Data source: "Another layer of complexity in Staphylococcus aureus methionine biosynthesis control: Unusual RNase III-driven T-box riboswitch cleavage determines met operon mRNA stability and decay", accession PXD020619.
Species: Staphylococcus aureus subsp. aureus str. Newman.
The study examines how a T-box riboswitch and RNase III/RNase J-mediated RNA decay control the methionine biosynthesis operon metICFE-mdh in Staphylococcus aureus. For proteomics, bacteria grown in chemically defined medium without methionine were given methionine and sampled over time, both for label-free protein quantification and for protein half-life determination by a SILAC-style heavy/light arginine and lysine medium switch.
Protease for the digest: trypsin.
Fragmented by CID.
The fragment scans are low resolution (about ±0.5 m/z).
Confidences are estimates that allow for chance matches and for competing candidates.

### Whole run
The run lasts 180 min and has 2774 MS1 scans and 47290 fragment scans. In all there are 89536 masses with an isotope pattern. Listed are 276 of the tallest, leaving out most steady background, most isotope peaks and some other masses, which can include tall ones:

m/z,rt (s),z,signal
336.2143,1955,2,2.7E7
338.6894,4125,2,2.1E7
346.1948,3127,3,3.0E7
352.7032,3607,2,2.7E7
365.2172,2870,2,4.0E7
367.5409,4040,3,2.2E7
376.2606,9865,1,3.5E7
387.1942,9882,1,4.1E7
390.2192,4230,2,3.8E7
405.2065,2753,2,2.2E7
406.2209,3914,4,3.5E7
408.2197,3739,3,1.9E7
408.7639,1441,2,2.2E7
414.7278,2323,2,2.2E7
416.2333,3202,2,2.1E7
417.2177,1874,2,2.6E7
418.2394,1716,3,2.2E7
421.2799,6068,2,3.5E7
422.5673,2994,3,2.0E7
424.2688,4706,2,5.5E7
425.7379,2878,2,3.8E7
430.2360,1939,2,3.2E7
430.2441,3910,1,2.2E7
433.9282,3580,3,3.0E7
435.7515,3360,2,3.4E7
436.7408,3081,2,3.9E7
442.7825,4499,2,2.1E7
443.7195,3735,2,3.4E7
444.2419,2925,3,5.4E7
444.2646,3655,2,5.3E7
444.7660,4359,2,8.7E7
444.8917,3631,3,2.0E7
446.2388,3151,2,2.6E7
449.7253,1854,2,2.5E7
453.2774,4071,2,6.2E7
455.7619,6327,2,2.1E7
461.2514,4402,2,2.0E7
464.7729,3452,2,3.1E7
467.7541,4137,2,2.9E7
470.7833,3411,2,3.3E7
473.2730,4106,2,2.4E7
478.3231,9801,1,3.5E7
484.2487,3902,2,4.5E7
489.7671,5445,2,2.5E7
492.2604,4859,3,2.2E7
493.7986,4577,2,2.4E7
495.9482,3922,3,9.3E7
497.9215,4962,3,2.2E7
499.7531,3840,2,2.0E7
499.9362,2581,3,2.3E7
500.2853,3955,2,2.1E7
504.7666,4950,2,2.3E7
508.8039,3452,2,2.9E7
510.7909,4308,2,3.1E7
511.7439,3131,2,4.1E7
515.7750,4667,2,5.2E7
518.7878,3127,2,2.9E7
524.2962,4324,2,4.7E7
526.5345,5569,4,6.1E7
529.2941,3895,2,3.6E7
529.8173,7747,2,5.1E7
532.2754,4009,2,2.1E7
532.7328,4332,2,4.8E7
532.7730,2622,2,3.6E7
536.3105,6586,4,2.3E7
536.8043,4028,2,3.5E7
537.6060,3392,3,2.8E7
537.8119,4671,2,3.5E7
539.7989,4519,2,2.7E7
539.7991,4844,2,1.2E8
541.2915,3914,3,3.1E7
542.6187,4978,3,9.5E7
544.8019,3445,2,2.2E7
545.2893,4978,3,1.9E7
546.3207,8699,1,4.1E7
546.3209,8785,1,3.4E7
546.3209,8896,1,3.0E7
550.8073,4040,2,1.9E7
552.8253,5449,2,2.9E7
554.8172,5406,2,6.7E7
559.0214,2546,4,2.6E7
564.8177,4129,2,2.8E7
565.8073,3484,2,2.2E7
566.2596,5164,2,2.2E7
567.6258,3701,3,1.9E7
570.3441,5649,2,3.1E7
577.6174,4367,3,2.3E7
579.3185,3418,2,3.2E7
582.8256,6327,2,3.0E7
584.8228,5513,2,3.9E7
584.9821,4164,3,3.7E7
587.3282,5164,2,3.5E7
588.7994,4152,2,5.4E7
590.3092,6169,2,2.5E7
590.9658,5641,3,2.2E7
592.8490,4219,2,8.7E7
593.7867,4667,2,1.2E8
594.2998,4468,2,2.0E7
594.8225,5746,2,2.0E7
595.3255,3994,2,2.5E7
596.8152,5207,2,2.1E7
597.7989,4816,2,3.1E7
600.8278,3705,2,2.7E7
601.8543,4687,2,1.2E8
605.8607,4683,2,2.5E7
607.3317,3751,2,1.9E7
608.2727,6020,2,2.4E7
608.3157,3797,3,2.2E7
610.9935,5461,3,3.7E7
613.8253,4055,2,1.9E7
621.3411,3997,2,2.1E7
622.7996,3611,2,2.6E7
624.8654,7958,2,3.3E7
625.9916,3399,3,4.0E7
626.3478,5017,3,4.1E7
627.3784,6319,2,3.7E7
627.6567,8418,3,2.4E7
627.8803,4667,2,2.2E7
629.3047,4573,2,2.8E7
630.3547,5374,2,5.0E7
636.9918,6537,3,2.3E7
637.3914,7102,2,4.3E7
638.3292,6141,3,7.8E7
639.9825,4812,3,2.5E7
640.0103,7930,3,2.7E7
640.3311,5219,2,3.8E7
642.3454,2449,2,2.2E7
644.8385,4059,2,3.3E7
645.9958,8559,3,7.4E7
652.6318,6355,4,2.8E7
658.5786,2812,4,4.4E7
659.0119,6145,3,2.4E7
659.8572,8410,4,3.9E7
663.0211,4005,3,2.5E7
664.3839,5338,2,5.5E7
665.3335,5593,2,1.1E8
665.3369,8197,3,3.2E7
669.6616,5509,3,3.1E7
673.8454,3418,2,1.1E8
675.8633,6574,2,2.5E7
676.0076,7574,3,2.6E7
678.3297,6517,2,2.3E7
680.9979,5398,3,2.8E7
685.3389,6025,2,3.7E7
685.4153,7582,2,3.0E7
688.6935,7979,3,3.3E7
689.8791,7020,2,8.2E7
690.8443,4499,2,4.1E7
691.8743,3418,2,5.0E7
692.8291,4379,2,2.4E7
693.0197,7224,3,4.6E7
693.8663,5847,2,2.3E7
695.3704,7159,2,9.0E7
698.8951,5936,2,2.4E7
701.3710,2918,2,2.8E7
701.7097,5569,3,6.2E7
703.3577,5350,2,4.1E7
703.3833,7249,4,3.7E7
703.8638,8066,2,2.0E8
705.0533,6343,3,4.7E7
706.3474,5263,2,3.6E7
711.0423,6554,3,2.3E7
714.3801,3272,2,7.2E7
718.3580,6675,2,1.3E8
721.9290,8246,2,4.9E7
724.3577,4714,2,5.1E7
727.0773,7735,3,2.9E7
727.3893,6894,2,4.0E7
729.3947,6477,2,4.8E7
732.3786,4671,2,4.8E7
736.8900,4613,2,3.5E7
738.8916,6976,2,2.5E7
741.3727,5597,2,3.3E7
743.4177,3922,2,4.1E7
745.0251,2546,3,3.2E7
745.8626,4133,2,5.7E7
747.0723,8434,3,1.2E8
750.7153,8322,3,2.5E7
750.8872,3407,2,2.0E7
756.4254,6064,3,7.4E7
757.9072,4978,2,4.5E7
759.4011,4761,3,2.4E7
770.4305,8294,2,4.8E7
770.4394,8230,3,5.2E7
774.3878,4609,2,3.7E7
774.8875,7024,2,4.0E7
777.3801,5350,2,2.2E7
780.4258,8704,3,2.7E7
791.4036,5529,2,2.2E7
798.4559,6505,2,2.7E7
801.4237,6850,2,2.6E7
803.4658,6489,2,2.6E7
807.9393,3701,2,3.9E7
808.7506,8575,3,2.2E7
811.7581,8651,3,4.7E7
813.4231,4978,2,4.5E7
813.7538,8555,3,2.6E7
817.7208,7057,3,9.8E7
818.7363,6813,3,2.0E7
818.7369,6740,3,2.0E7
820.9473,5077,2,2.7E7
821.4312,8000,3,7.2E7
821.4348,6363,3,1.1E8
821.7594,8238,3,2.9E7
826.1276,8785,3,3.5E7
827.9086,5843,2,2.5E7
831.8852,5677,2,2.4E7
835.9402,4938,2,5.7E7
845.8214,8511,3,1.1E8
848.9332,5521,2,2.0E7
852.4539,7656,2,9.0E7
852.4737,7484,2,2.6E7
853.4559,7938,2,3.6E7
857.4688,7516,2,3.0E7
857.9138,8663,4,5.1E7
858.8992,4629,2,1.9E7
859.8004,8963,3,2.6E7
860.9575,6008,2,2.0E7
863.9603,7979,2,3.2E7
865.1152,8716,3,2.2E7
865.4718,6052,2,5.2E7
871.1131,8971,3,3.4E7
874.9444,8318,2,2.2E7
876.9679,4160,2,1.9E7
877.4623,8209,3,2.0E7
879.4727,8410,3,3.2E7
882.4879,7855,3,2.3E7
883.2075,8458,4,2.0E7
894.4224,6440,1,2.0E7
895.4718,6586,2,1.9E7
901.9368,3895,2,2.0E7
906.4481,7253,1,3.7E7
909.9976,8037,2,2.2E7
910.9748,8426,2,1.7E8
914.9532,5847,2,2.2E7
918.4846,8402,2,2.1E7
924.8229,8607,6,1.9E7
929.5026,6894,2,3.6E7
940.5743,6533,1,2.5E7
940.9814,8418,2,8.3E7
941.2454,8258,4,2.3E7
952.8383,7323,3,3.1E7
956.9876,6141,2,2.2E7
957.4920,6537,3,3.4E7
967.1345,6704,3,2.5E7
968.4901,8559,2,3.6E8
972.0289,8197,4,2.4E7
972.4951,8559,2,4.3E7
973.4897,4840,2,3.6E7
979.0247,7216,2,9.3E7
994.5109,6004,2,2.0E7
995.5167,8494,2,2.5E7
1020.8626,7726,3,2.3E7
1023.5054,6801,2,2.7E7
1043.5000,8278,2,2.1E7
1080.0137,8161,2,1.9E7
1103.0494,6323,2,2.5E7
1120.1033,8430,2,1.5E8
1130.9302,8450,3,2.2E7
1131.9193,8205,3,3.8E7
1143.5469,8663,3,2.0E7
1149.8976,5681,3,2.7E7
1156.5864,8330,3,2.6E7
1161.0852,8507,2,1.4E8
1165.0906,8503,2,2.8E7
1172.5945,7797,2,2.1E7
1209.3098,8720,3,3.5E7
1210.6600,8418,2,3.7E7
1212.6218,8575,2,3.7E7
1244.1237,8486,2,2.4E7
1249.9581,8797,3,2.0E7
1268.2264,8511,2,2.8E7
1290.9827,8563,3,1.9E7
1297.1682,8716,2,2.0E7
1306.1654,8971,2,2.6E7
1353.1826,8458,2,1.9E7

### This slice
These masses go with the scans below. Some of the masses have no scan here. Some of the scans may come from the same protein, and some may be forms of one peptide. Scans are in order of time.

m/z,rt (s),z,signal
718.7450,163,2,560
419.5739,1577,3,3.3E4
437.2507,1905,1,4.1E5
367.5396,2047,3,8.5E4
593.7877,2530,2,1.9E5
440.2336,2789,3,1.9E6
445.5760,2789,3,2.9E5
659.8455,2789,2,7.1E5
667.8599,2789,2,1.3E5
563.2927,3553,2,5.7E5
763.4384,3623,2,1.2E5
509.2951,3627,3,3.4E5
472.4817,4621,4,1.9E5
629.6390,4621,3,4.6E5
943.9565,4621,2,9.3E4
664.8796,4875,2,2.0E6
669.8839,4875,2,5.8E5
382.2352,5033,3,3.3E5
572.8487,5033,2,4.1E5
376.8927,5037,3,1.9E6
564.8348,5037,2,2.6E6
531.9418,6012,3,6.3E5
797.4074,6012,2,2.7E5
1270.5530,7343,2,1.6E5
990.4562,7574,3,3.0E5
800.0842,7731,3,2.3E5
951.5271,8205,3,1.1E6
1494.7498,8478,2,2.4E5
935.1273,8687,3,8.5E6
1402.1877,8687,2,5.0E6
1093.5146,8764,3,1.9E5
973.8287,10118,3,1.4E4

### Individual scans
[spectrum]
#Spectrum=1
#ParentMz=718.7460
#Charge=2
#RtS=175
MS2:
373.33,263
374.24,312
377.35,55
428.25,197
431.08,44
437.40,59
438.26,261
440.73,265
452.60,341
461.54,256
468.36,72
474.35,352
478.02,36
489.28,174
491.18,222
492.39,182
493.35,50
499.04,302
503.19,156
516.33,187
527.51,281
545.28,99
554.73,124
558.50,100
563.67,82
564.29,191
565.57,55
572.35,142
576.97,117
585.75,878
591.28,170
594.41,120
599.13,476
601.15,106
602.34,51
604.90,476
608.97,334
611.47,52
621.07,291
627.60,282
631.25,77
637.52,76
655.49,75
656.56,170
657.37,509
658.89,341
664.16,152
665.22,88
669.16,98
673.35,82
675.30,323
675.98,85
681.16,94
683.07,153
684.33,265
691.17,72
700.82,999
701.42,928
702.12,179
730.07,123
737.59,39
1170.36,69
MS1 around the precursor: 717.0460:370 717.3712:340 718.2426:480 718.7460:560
Assigned peaks: none
Leading candidate: no reliable match

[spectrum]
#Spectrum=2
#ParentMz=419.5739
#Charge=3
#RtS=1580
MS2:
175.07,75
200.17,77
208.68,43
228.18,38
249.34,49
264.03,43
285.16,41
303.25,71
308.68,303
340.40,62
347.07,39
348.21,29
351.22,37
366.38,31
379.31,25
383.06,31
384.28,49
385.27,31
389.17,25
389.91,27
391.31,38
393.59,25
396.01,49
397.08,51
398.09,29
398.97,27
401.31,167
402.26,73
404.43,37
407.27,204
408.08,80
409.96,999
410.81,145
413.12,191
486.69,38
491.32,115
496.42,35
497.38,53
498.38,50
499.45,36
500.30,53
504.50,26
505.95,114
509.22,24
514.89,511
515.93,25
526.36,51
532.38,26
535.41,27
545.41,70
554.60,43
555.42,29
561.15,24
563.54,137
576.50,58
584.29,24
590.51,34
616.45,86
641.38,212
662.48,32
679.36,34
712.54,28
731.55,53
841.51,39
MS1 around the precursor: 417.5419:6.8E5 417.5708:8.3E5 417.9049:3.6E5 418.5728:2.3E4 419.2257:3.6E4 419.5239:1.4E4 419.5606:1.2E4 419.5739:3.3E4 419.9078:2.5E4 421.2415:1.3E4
Assigned peaks:
y1 +R 175.07
y2 +K 303.25
y4 +EI 545.41
y5 +A 616.45
y5^2+ 308.68
y6 +D 731.55
y6^2+ 366.38
b2 +RQ 285.16
b3 +Q 413.12
b4 +I 526.36
b5 +D 641.38
b7 +AE 841.51
Leading candidate: RQQIDAEIKR [99%]
Protein: tRNA uridine 5-carboxymethylaminomethyl modification enzyme MnmG (mnmG, A6QKK1)

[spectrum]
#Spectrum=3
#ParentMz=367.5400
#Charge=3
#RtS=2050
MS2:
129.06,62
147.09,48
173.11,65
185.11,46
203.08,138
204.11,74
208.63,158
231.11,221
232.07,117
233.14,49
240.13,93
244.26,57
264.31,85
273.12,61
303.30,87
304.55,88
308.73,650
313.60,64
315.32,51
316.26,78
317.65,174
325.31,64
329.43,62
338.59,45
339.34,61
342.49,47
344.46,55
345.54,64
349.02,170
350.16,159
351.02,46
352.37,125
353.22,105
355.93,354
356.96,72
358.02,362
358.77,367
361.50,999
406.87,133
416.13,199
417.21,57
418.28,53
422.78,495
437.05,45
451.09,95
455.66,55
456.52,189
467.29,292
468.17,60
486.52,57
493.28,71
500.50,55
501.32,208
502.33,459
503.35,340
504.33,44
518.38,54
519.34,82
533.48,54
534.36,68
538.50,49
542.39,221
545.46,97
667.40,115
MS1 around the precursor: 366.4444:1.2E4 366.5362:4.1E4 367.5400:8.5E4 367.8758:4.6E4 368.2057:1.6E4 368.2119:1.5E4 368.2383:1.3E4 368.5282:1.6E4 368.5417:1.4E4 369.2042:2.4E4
Compared with scan 2, this peptide measures about 156.10 Da lighter. Recurring here: that scan's y2, y4 and y5^2+.
Assigned peaks:
y2 +KR 303.30
y3 +I 416.13
y3^2+ 208.63
y4 +E 545.46
y5^2+ +A 308.73
y7^2+ +ID 422.78
y4-H2O^2+ 264.31
b2-NH3 240.13
parent-H2O^3+ 361.50
y3 13C 417.21
Leading candidate: QQIDAEIKR [99%]
Protein: tRNA uridine 5-carboxymethylaminomethyl modification enzyme MnmG (mnmG, A6QKK1)

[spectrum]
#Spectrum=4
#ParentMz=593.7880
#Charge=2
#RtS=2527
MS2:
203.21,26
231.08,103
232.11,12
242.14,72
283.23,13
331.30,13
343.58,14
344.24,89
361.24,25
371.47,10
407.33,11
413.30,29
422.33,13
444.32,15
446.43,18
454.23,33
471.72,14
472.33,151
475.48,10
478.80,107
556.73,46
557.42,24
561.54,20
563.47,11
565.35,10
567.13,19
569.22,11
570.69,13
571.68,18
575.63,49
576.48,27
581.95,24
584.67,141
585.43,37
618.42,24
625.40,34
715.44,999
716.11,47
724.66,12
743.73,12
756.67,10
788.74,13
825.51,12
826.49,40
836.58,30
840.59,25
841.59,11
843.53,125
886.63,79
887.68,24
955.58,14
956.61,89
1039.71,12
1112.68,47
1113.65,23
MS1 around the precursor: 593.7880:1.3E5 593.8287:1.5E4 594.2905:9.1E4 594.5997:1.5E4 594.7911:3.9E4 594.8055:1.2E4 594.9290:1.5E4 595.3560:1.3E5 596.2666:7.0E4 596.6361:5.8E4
Assigned peaks:
y3 +VGR 331.30
y6 +GDD 618.42
y7 +P 715.44
y8 +Q 843.53
y9 +I 956.61
y9^2+ 478.80
b2 +TE 231.08
b3 +I 344.24
b4 +Q 472.33
y8-NH3 826.49
y8-H2O^2+ 413.30
b4-H2O 454.23
a2 203.21
parent-H2O^2+ 584.67
Leading candidate: TEIQPGDDVGR [99%]
Protein: tRNA uridine 5-carboxymethylaminomethyl modification enzyme MnmG (mnmG, A6QKK1)

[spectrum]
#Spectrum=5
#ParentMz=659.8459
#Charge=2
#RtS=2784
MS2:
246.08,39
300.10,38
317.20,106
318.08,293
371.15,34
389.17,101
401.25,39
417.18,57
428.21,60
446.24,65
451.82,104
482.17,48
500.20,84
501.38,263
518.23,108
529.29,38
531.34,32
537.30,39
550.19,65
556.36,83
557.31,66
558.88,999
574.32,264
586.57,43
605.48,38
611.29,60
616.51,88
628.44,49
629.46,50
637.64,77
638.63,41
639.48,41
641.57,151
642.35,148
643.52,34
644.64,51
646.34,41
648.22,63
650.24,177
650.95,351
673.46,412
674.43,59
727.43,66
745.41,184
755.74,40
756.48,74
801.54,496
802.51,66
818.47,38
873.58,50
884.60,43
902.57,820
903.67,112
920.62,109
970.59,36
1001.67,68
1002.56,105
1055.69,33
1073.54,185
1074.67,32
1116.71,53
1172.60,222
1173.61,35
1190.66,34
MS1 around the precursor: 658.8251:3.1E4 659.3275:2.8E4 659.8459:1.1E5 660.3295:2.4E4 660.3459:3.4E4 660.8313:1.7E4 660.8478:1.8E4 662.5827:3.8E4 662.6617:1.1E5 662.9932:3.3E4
Assigned peaks:
y2 +VK 246.08
y3 +A 317.20
y4 +E 446.24
y5 +Q 574.32
y6 +V 673.46
y7 +K 801.54
y7^2+ 401.25
y8 +T 902.57
y8^2+ 451.82
y9 +V 1001.67
y9^2+ 501.38
y10 +D 1116.71
y10^2+ 558.88
y11^2+ +D 616.51
b3 +SDD 318.08
b4 +V 417.18
b5 +T 518.23
b6 +K 646.34
b7 +V 745.41
b8 +Q 873.58
b9 +E 1002.56
b10 +A 1073.54
b11 +V 1172.60
y5-H2O 556.36
y8-H2O 884.60
b3-H2O 300.10
b5-H2O 500.20
b6-H2O 628.44
b7-H2O 727.43
a4 389.17
parent-H2O^2+ 650.95
y6 13C 674.43
y7 13C 802.51
y8 13C 903.67
b10 13C 1074.67
b11 13C 1173.61
Leading candidate: SDDVTKVQEAVK [99%]
Protein: Phosphate acetyltransferase (pta, P65862)

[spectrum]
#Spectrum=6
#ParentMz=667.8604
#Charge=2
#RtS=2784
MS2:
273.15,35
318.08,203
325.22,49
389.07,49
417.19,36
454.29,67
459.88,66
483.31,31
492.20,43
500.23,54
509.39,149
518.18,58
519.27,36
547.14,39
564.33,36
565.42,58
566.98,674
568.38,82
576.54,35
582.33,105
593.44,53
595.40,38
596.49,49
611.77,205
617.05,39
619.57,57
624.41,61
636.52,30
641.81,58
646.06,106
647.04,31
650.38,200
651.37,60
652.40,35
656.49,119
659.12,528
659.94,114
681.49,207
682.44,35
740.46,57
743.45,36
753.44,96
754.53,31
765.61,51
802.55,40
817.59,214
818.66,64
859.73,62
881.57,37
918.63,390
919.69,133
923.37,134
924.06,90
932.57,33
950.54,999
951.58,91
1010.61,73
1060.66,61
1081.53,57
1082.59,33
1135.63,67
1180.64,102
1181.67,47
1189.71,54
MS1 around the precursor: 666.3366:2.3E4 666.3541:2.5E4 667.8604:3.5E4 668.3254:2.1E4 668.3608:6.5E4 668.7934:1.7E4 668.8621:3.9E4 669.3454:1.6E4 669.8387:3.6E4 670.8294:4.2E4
Relative to scan 5, this peptide measures about 16.03 Da heavier. Recurring here: that scan's b3, b4 and b5. Shifted by that mass, divided by the ion's charge: that scan's y7 to 817.59, y8 to 918.63, y8^2+ to 459.88, y9^2+ to 509.39, y10^2+ to 566.98.
Assigned peaks:
y3 +AVK(+8) 325.22
y4 +E 454.29
y5 +Q 582.33
y6 +V 681.49
y7 +K(+8) 817.59
y8 +T 918.63
y8^2+ 459.88
y9^2+ +V 509.39
y10^2+ +D 566.98
y11^2+ +D 624.41
b3 +SDD 318.08
b4 +V 417.19
b5 +T 518.18
b7 +K(+8)V 753.44
b8 +Q 881.57
b9 +E 1010.61
b10 +A 1081.53
b11 +V 1180.64
y5-H2O 564.33
y5-NH3 565.42
b5-H2O 500.23
parent-H2O^2+ 659.12
y6 13C 682.44
b7 13C 754.53
y7 13C 818.66
y8 13C 919.69
b10 13C 1082.59
b11 13C 1181.67
Leading candidate: SDDVTK(+8)VQEAVK(+8) [99%]
Protein: Phosphate acetyltransferase (pta, P65862)

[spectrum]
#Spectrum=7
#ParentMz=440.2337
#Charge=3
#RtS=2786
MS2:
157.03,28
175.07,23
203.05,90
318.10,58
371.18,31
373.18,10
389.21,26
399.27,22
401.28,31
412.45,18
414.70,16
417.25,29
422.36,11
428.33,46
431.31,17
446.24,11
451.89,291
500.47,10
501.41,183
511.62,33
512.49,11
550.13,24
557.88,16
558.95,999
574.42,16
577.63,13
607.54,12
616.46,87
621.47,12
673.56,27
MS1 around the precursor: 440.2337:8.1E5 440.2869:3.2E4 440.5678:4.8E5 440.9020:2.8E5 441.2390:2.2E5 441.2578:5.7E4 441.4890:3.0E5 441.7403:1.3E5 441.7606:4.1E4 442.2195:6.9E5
The same neutral mass as scan 5, in a different charge state and at about the same time. Shared peaks include that scan's b3, b4, y6, y7^2+, y8^2+, y9^2+, y10^2+ and y11^2+.
Assigned peaks:
y6 673.56
y7^2+ +K 401.28
y8^2+ +T 451.89
y9^2+ +V 501.41
y10^2+ +D 558.95
y11^2+ +D 616.46
b2 +SD 203.05
b3 +D 318.10
b4 +V 417.25
b4-H2O 399.27
a2 175.07
a4 389.21
Leading candidate: SDDVTKVQEAVK [99%]
Protein: Phosphate acetyltransferase (pta, P65862)

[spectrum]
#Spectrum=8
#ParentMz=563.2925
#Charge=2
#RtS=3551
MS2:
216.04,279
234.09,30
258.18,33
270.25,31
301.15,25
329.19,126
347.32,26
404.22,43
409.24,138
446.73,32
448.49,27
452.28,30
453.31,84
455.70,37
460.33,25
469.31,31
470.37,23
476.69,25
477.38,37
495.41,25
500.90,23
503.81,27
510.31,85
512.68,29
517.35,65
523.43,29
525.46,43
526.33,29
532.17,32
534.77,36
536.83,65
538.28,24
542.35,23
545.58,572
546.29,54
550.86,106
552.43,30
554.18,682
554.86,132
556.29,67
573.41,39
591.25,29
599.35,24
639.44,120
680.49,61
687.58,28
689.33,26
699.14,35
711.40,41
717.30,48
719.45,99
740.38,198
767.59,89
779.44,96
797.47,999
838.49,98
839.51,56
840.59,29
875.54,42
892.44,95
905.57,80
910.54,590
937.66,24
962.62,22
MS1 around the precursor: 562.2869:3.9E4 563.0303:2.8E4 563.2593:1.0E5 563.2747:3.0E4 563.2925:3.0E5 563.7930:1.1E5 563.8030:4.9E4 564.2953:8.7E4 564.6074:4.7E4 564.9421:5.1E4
Assigned peaks:
y2 +SK 234.09
y3 +L 347.32
y4 +Y 510.31
y5 +E 639.44
y6 +T 740.38
y7 +G 797.47
y8 +I 910.54
b2 +TN 216.04
b3 +I 329.19
b8 892.44
b5-H2O 469.31
b6-NH3 599.35
a3 301.15
b7 or y7-H2O 779.44
parent-H2O^2+ 554.18
Leading candidate: TNIGTEYLSK [99%]
Protein: tRNA uridine 5-carboxymethylaminomethyl modification enzyme MnmG (mnmG, A6QKK1)

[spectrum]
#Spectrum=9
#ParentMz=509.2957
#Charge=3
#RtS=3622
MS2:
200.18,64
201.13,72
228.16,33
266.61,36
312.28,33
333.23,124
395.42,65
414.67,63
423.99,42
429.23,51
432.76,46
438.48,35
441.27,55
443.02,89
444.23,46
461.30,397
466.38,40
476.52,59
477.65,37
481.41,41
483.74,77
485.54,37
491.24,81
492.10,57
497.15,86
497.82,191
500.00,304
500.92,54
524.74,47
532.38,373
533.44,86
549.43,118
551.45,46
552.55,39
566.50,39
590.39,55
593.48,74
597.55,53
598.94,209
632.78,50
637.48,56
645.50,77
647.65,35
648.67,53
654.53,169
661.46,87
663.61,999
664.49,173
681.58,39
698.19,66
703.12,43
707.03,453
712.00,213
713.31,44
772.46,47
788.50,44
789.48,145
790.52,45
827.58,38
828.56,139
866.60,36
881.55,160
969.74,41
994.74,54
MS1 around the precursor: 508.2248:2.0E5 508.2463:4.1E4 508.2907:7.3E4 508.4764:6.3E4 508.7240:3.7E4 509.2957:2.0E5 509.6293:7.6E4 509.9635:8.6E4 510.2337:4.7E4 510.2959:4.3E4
Assigned peaks:
y3 +ASR 333.23
y4 +Q 461.30
y5 +A 532.38
y6 +I 645.50
y9 +PLN 969.74
y10^2+ +K 549.43
y11^2+ +V 598.94
y12^2+ +E 663.61
y12^3+ 443.02
y13^2+ +S 707.03
b2 +LS 201.13
b4 +EV 429.23
b8 881.55
b8^2+ 441.27
b9 +I 994.74
b9^2+ 497.82
b11^2+ +AQ 597.55
b3-H2O 312.28
b6 or y12-H2O^2+ 654.53
Leading candidate: LSEVKPLNIAQASR [99%]
Protein: tRNA uridine 5-carboxymethylaminomethyl modification enzyme MnmG (mnmG, A6QKK1)

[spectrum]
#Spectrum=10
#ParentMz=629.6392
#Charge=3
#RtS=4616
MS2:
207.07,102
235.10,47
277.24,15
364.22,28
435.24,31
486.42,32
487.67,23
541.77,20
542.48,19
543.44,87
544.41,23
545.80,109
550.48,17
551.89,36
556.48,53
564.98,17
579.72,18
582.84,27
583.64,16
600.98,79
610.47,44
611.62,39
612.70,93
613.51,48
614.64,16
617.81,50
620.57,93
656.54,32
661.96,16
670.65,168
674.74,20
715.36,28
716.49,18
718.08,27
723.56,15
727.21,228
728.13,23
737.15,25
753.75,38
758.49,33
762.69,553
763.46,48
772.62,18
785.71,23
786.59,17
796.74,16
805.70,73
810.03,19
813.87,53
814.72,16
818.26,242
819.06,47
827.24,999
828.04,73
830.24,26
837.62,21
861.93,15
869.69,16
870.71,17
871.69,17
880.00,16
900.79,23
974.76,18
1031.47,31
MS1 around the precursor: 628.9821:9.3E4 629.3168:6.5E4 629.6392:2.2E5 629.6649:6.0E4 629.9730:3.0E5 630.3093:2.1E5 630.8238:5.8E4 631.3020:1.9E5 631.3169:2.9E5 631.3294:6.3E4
Assigned peaks:
y5 610.47
y8^2+ +HNI 487.67
y10^2+ +LH 612.70
y11^2+ +D 670.65
y12^2+ +I 727.21
y13^2+ +A 762.69
y14^2+ +E 827.24
b2 +SF 235.10
b3 +E 364.22
b4 +A 435.24
b10^2+ 582.84
y14-H2O^3+ 545.80
a2 207.07
y14-H2O^2+ or y14-NH3^2+ 818.26
Leading candidate: SFEAIDLHHNIYENGK [99%]
Protein: NH(3)-dependent NAD(+) synthetase (nadE, A0A380EL27)

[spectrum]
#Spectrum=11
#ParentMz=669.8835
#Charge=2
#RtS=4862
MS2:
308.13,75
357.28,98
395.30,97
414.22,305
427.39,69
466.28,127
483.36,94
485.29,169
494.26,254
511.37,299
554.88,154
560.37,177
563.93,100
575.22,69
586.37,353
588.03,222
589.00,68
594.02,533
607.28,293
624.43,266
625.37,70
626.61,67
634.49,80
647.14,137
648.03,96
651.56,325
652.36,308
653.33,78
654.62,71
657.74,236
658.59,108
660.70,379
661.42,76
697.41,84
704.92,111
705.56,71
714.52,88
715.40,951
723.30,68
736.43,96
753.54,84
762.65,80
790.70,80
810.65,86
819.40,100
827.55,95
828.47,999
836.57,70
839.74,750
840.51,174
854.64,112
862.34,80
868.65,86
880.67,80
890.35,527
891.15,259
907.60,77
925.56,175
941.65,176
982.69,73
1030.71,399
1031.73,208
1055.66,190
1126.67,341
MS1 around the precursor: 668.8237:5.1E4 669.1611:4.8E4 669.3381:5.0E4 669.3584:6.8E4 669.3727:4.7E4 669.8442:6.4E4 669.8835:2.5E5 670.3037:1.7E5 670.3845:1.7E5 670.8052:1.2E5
Assigned peaks:
y3 +ATR(+10) 357.28
y4 +G 414.22
y5 +A 485.29
y6 +T 586.37
y7 +E 715.40
y8 +I 828.47
y9 +L 941.65
y10 +N 1055.66
y11 +A 1126.67
y11^2+ 563.93
b5 511.37
b6 +I 624.43
b7 +E 753.54
b8 +T 854.64
b9 +A 925.56
b10 +G 982.69
y7-H2O 697.41
b5-NH3 494.26
b7-NH3 736.43
b8-H2O 836.57
b9-H2O 907.60
a5 483.36
parent-H2O^2+ 660.70
b6 13C 625.37
Leading candidate: LVANLIETAGATR(+10) [99%]
Protein: Ribose-phosphate pyrophosphokinase (prs, P65236)

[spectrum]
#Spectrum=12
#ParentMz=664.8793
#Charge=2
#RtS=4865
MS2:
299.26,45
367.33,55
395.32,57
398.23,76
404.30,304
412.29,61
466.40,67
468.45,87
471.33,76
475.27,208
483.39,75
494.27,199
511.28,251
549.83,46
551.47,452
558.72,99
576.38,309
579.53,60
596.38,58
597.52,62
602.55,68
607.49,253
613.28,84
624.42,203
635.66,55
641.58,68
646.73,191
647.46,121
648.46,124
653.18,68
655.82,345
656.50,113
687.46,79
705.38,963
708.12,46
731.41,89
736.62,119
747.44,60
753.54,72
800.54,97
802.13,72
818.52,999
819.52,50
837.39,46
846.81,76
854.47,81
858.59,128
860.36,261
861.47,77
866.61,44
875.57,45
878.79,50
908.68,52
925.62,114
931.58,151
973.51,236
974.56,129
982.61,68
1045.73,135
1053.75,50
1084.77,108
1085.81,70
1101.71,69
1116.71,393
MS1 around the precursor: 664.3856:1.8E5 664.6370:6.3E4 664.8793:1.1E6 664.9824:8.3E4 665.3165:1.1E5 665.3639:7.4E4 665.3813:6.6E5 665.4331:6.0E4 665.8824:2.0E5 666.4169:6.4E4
Compared with scan 11, this peptide measures about 10.01 Da lighter. The peaks in common include that scan's b5, b6, b7, b8, b9 and b10. Shifted by that mass: that scan's y4 to 404.30, y5 to 475.27, y6 to 576.38, y7 to 705.38, y8 to 818.52.
Assigned peaks:
y4 404.30
y5 +A 475.27
y6 +T 576.38
y7 +E 705.38
y8 +I 818.52
y9 +L 931.58
y9^2+ 466.40
y10 +N 1045.73
y11 +A 1116.71
b4 398.23
b5 +L 511.28
b6 +I 624.42
b7 +E 753.54
b8 +T 854.47
b9 +A 925.62
b10 +G 982.61
b11 +A 1053.75
y7-H2O 687.46
y8-H2O 800.54
b5-NH3 494.27
b6-NH3 607.49
b9-NH3 908.68
a5 483.39
parent-H2O^2+ 655.82
y8 13C 819.52
Leading candidate: LVANLIETAGATR [99%]
Protein: Ribose-phosphate pyrophosphokinase (prs, P65236)

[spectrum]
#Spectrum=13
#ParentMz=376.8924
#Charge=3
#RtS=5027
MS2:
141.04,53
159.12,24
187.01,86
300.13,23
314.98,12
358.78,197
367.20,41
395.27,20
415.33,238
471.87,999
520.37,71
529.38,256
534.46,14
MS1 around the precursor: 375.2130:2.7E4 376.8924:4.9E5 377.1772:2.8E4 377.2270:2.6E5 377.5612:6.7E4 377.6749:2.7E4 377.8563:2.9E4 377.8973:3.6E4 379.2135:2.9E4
Assigned peaks:
y6^2+ 358.78
y7^2+ +L 415.33
y8^2+ +L 471.87
y9^2+ +D 529.38
b2 +AD 187.01
b3 +L 300.13
y9-H2O^2+ 520.37
b4-H2O 395.27
a2 159.12
Leading candidate: ADLLNVLKDK [90%]
Protein: Phosphate acetyltransferase (pta, P65862)

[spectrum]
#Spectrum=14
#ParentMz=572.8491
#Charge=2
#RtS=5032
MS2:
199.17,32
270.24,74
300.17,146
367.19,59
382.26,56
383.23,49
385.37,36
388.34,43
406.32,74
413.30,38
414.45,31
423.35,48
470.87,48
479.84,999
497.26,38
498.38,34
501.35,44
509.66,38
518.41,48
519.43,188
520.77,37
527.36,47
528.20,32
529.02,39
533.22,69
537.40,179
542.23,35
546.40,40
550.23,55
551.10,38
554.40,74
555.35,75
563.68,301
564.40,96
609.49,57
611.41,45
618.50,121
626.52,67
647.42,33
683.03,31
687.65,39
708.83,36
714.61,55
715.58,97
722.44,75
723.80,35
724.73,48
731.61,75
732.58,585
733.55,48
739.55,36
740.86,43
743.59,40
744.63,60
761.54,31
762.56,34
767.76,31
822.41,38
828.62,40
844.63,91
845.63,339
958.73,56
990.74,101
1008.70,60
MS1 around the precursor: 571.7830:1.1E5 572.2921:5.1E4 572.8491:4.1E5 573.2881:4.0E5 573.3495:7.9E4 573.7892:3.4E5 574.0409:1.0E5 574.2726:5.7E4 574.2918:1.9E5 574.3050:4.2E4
Against scan 13, the neutral mass is about 16.03 Da heavier. Shared peaks include scan 13's b3. Shifted by that mass, divided by the ion's charge: that scan's y8^2+ to 479.84, y9^2+ to 537.40.
Assigned peaks:
y2 +DK(+8) 270.24
y3 +K(+8) 406.32
y4 +L 519.43
y5 +V 618.50
y6 +N 732.58
y7 +L 845.63
y8 +L 958.73
y8^2+ 479.84
y9^2+ +D 537.40
b3 +ADL 300.17
b4 +L 413.30
b5 +N 527.36
b6 +V 626.52
b7 +L 739.55
b9 +K(+8)D 990.74
y3-H2O 388.34
y6-H2O 714.61
y6-NH3 715.58
y7-NH3 828.62
b6-NH3 609.49
b7-NH3 722.44
a4 385.37
parent-H2O^2+ 563.68
y6 13C 733.55
Leading candidate: ADLLNVLK(+8)DK(+8) [99%]
Protein: Phosphate acetyltransferase (pta, P65862)

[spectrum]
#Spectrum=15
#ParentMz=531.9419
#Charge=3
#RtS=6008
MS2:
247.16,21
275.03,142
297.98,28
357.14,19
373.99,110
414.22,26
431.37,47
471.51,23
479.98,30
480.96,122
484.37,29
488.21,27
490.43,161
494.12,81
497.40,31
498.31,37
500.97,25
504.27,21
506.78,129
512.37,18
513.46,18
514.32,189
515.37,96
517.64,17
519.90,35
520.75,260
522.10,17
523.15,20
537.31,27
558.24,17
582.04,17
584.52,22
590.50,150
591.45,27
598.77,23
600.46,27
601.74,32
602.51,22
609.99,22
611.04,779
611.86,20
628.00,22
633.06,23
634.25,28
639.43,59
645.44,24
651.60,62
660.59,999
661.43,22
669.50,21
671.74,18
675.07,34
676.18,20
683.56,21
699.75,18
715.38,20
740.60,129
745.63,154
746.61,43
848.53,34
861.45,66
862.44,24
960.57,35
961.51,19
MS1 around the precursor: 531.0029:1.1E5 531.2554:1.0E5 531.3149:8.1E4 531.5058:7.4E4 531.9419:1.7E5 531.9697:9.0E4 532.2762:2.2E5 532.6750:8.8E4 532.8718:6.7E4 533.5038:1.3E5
Assigned peaks:
y4 498.31
y5 +F 645.44
y7 +DT 861.45
y7^2+ 431.37
y8 +V 960.57
y8^2+ 480.96
y9^2+ +L 537.31
y10^2+ +F 611.04
y11^2+ +V 660.59
y12^2+ +C(cam) 740.60
y12^3+ 494.12
b2 +NC(cam) 275.03
b5 +VFL 634.25
b7 +VD 848.53
b4-NH3 504.27
a2 247.16
y6^2+ or b3 373.99
y7 13C 862.44
y8 13C 961.51
Leading candidate: NC(cam)VFLVDTFHTLK [99%]
Protein: NH(3)-dependent NAD(+) synthetase (nadE, A0A380EL27)

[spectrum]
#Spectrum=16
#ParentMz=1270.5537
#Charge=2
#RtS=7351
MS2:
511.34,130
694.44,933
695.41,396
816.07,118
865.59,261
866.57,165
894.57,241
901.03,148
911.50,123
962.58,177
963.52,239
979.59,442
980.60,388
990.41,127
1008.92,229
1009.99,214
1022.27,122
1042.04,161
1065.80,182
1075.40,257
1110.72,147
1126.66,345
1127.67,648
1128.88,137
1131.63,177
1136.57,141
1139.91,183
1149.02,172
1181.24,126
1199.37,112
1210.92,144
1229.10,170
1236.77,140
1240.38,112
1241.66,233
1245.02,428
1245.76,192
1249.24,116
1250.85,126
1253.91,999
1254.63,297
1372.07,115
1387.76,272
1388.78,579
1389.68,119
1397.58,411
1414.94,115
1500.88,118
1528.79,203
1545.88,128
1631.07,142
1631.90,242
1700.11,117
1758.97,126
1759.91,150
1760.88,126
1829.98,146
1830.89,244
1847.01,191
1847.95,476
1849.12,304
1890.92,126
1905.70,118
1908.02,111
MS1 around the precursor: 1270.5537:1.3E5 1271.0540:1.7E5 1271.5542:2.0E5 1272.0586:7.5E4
Assigned peaks:
y6 694.44
y8 +GN 865.59
y9 +N 979.59
y10 +F 1126.66
y12 +NF 1387.76
y15 +ENQ 1758.97
b7 911.50
b15 1847.01
y9-NH3 962.58
b7-NH3 894.57
b9-NH3 1136.57
y6 13C 695.41
y8 13C 866.57
y15 13C 1759.91
Leading candidate: MNFNQFENQNFFNGNPSDTFK [90%]
Protein: Acid shock protein (SALFYP88_01429, A0A6K0NU14)

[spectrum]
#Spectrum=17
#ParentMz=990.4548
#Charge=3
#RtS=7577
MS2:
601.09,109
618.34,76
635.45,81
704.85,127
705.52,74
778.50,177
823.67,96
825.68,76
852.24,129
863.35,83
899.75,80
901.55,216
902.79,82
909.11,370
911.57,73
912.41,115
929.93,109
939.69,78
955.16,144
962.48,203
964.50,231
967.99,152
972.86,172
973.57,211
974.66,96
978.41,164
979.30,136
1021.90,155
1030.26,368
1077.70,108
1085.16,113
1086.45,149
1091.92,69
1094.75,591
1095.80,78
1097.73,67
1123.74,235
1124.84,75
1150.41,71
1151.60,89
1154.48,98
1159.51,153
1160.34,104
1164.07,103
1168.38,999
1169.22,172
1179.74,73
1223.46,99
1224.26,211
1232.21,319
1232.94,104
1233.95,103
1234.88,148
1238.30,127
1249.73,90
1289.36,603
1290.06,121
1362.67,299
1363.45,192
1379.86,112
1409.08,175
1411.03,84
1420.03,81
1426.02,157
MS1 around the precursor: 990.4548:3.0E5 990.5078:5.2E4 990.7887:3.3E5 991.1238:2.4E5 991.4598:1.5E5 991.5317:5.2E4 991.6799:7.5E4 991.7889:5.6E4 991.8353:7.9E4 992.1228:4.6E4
Assigned peaks:
y8 939.69
y10 +PS 1123.74
y13^2+ +NGN 704.85
y14^2+ +F 778.50
y15^2+ +F 852.24
y16^2+ +N 909.11
y18^2+ +NQ 1030.26
y19^2+ +E 1094.75
y20^2+ +F 1168.38
y21^2+ +Q 1232.21
y22^2+ +N 1289.36
y23^2+ +F 1362.67
y24^2+ +N 1420.03
b5 635.45
b7 +FE 911.57
b23^2+ 1379.86
b5-NH3 618.34
y17^2+ or b16^2+ 972.86
y10 13C 1124.84
Leading candidate: MNFNQFENQNFFNGNPSDTFK(+8)DLGK(+8) [99%]
Protein: Acid shock protein (SALFYP88_01429, A0A6K0NU14)

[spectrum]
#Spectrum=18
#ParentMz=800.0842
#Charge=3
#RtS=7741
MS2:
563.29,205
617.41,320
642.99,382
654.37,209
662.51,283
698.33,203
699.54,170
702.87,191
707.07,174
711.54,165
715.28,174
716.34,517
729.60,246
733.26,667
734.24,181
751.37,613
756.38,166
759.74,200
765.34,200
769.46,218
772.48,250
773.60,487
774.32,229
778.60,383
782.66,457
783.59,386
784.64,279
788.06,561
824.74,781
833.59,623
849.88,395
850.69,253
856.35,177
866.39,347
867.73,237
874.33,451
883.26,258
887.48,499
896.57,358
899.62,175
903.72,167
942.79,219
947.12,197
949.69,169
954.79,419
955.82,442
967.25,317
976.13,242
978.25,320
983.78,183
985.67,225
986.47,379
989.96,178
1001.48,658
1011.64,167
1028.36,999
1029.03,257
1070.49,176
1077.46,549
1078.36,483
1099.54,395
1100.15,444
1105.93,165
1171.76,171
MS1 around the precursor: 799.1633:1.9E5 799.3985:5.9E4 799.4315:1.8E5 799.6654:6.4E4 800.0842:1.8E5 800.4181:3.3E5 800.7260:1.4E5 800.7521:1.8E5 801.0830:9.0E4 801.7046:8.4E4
Assigned peaks:
y8 887.48
y9 +N 1001.48
y13^2+ 707.07
y16^2+ +GPV 833.59
y17^2+ +V 883.26
y19^2+ +DA 976.13
b5 563.29
b7 +AV 733.26
b10 +GPV 986.47
b11 +L 1099.54
b13^2+ +QG 642.99
b7-H2O 715.28
y14^2+ or b15^2+ 756.38
b7 13C 734.24
Leading candidate: (cam)-LGGYDAVGPVLQGLNSPVNDLSR [35%]
Protein: Phosphate acetyltransferase (pta, P65862), if the peptide is right

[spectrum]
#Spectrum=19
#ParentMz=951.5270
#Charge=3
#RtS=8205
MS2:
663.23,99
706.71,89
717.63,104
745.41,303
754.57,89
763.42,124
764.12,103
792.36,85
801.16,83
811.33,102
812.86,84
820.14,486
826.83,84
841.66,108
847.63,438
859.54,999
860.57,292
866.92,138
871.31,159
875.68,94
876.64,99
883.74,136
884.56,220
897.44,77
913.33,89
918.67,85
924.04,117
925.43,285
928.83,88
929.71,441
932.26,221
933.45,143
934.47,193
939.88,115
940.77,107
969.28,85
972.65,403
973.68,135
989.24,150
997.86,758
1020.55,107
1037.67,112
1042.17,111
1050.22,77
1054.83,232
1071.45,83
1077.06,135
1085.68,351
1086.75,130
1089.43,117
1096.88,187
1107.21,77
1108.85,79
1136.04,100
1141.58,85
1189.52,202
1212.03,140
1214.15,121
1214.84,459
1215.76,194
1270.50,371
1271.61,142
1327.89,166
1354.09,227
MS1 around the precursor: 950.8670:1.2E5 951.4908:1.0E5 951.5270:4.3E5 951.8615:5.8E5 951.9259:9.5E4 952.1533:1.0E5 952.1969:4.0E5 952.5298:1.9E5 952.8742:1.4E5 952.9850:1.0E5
Assigned peaks:
y7 745.41
y8 +N 859.54
y9 +I 972.65
y10 +L 1085.68
y11 +E 1214.84
y12 +I 1327.89
b13^2+ 706.71
b14^2+ +N 763.42
b15^2+ +I 820.14
b16^2+ +E 884.56
b18^2+ +LI 997.86
b19^2+ +N 1054.83
b22^2+ +PAT 1189.52
b25^2+ +SEL 1354.09
y8 13C 860.57
y9 13C 973.68
y10 13C 1086.75
y11 13C 1215.76
Leading candidate: VQSLAQKLDLDISNIELINPATSELK [90%]
Protein: Phosphate acetyltransferase (pta, P65862)

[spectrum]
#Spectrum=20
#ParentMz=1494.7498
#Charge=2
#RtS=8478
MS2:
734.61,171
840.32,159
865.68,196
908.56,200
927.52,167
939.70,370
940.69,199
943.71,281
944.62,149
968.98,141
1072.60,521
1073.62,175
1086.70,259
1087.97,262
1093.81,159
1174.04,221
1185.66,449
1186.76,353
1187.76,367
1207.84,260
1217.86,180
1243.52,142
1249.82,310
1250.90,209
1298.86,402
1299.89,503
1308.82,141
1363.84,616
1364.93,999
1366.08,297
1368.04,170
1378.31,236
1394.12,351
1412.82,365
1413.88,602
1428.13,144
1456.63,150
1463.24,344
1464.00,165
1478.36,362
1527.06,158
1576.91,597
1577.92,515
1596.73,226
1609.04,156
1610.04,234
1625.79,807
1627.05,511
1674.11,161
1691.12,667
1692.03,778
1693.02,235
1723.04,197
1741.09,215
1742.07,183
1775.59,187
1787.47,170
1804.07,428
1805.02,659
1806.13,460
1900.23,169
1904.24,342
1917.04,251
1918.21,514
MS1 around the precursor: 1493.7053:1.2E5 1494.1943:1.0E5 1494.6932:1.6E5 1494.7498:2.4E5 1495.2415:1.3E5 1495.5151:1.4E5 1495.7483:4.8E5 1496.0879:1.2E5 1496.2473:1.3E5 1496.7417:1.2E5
Assigned peaks:
y9 939.70
y10 +F 1086.70
y11 +Y 1249.82
y12 +N 1363.84
y14 +NV 1576.91
y15 +N 1691.12
y16 +L 1804.07
y17 +L 1917.04
y19^2+ +QE 1087.97
b9 943.71
b10 +E 1072.60
b11 +L 1185.66
b12 +L 1298.86
b13 +N 1412.82
b16-NH3 1723.04
y9 13C 940.69
b9 13C 944.62
b10 13C 1073.62
b11 13C 1186.76
y11 13C 1250.90
y14 13C 1577.92
y15 13C 1692.03
Leading candidate: GKATEEQAQELLNNVNYFGTMLVYAGK [90%]
Protein: Phosphate acetyltransferase (pta, P65862)

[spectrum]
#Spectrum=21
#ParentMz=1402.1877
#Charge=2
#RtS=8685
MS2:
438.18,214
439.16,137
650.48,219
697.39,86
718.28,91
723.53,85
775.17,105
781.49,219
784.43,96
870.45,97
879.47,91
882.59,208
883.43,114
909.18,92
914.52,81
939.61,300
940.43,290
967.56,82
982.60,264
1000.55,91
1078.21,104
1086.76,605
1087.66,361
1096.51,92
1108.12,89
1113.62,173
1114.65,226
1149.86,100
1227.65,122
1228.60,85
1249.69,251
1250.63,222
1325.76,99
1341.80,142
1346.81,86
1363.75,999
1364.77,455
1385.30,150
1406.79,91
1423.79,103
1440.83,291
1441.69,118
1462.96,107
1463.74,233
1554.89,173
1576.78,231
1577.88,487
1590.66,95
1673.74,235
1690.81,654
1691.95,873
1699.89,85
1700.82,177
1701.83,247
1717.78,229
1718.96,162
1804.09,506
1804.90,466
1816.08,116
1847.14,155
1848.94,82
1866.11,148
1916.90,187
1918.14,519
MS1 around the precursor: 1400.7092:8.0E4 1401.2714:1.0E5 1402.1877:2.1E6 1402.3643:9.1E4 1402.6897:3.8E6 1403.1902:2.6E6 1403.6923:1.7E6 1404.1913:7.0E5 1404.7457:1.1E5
Compared with scan 20, this peptide measures about 185.12 Da lighter. Shared peaks include that scan's y9, y10, y11, y12, y14, y15, y16 and y17. Shifted by that mass: scan 20's b11 to 1000.55 (b9 here), b12 to 1113.62 (b10 here), b13 to 1227.65 (b11 here).
Assigned peaks:
y4 438.18
y6 +LV 650.48
y7 +M 781.49
y8 +T 882.59
y9 +G 939.61
y10 +F 1086.76
y11 +Y 1249.69
y12 +N 1363.75
y13 +V 1462.96
y14 +N 1576.78
y15 +N 1690.81
y16 +L 1804.09
y17 +L 1916.90
b9 1000.55
b10 +L 1113.62
b11 +N 1227.65
b12 +N 1341.80
b13 +V 1440.83
b14 +N 1554.89
b15 +Y 1717.78
y12-NH3 1346.81
b8-NH3 870.45
b9-H2O 982.60
b10-NH3 1096.51
b13-NH3 1423.79
b15-H2O 1699.89
b15-NH3 1700.82
y8 13C 883.43
y10 13C 1087.66
b11 13C 1228.60
y11 13C 1250.63
y12 13C 1364.77
b13 13C 1441.69
b15 13C 1718.96
y16 13C 1804.90
Leading candidate: ATEEQAQELLNNVNYFGTMLVYAGK [99%]
Protein: Phosphate acetyltransferase (pta, P65862)

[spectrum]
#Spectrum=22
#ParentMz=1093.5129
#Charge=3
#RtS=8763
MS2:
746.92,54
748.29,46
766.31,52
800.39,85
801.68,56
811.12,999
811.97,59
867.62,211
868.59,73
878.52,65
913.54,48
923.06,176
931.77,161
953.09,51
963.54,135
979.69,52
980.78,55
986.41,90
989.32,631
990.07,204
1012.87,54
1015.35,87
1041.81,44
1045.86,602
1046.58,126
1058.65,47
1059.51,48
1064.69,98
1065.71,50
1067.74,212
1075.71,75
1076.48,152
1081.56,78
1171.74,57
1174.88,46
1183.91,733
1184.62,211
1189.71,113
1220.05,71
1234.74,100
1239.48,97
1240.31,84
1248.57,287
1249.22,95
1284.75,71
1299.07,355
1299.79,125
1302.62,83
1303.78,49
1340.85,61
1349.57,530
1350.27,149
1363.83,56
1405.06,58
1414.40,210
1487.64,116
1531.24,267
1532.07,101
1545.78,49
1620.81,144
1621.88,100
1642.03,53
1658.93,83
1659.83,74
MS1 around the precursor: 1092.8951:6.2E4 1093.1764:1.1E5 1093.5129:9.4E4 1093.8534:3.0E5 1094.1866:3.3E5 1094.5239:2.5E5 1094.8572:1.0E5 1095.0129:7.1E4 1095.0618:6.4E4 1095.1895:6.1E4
Assigned peaks:
y7 800.39
y8 +Y 963.54
y9 +T 1064.69
y11 +WL 1363.83
y13 +PC(cam) 1620.81
y13^2+ 811.12
y14^2+ +L 867.62
y15^2+ +Q 931.77
y16^2+ +D 989.32
y17^2+ +L 1045.86
y19^2+ +YI 1183.91
y20^2+ +E 1248.57
y21^2+ +T 1299.07
y22^2+ +T 1349.57
y24^2+ +FE 1487.64
b8 913.54
b9 +Y 1076.48
b10 +I 1189.71
b11 +L 1302.62
b13 +DQ 1545.78
b14 +L 1658.93
b15^2+ +P 878.52
y9-H2O 1046.58
b7-H2O 766.31
b9-H2O 1058.65
b10-H2O 1171.74
b11-H2O 1284.75
y9 13C 1065.71
b11 13C 1303.78
y13 13C 1621.88
b14 13C 1659.83
Leading candidate: AFSFETTEYILDQLPC(cam)WLTYTNAETHK [99%]
Protein: tRNA uridine 5-carboxymethylaminomethyl modification enzyme MnmG (mnmG, A6QKK1)

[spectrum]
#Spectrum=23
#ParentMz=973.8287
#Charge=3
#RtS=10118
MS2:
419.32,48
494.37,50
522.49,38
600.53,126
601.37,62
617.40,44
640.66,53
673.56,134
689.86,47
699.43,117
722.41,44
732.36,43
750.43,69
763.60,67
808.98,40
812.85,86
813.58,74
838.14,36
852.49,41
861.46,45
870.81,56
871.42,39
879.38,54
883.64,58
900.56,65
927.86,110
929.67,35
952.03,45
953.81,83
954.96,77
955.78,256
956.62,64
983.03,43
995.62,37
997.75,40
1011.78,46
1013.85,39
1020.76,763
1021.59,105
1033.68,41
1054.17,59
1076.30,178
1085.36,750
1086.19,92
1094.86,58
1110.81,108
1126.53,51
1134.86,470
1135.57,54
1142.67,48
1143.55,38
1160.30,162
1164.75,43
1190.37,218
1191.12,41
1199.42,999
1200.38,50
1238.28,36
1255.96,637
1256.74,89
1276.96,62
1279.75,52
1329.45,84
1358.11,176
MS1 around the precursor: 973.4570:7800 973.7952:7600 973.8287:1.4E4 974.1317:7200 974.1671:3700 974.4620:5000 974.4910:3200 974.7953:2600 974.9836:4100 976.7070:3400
Assigned peaks:
y6 600.53
y7 +V 699.43
y8 +I 812.85
y18^2+ 953.81
b8 900.56
b9 +I 1013.85
b21^2+ 1160.30
y6 13C 601.37
Leading candidate: AEEEKLEAIIDGEFQFDAAIVPGVAEK selected as M+1 [80%]
Protein: Phosphate acetyltransferase (pta, P65862), if the peptide is right

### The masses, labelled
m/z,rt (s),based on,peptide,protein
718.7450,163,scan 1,unlabelled,-
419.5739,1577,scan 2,RQQIDAEIKR,mnmG
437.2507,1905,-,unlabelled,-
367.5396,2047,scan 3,QQIDAEIKR,mnmG
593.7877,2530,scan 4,TEIQPGDDVGR,mnmG
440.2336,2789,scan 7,SDDVTKVQEAVK,pta
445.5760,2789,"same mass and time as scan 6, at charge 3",SDDVTK(+8)VQEAVK(+8),pta
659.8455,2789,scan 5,SDDVTKVQEAVK,pta
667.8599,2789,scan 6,SDDVTK(+8)VQEAVK(+8),pta
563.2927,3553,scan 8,TNIGTEYLSK,mnmG
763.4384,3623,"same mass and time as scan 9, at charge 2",LSEVKPLNIAQASR,mnmG
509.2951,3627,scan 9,LSEVKPLNIAQASR,mnmG
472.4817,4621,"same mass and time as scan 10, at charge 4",SFEAIDLHHNIYENGK,nadE
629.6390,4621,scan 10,SFEAIDLHHNIYENGK,nadE
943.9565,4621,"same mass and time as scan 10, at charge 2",SFEAIDLHHNIYENGK,nadE
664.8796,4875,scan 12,LVANLIETAGATR,prs
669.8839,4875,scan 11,LVANLIETAGATR(+10),prs
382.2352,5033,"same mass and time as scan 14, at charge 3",ADLLNVLK(+8)DK(+8),pta
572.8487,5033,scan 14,ADLLNVLK(+8)DK(+8),pta
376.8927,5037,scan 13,ADLLNVLKDK,pta
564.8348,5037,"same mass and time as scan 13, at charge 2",ADLLNVLKDK,pta
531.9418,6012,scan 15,NC(cam)VFLVDTFHTLK,nadE
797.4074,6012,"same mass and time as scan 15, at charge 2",NC(cam)VFLVDTFHTLK,nadE
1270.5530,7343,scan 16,MNFNQFENQNFFNGNPSDTFK,Acid shock protein (A0A6K0NU14)
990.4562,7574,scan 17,MNFNQFENQNFFNGNPSDTFK(+8)DLGK(+8),Acid shock protein (A0A6K0NU14)
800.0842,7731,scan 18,(cam)-LGGYDAVGPVLQGLNSPVNDLSR (only a guess),"pta, if the peptide is right"
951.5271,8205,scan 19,VQSLAQKLDLDISNIELINPATSELK,pta
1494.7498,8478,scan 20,GKATEEQAQELLNNVNYFGTMLVYAGK,pta
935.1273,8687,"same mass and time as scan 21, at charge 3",ATEEQAQELLNNVNYFGTMLVYAGK,pta
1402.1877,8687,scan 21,ATEEQAQELLNNVNYFGTMLVYAGK,pta
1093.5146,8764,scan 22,AFSFETTEYILDQLPC(cam)WLTYTNAETHK,mnmG
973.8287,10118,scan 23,AEEEKLEAIIDGEFQFDAAIVPGVAEK selected as M+1 (uncertain),"pta, if the peptide is right"

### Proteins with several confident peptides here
- Scans 2, 3, 4, 8, 9 and 22: 6 peptides of tRNA uridine 5-carboxymethylaminomethyl modification enzyme MnmG (mnmG, A6QKK1). These scans cover residues 138-147, 213-250, 467-476 and 586-599 of its 625 residues.
- Scans 5, 6, 7, 13, 14, 19, 20 and 21: 5 peptides of Phosphate acetyltransferase (pta, P65862). These scans cover residues 2-11, 53-78, 91-117 and 211-222 of its 328 residues. Scans 18 and 23 may belong here too.
- Scans 10 and 15: 2 peptides of NH(3)-dependent NAD(+) synthetase (nadE, A0A380EL27). These scans cover residues 126-138 and 309-324 of its 661 residues.
- Scans 16 and 17: 2 peptides of Acid shock protein (SALFYP88_01429, A0A6K0NU14). These scans cover residues 1-25 of its 140 residues.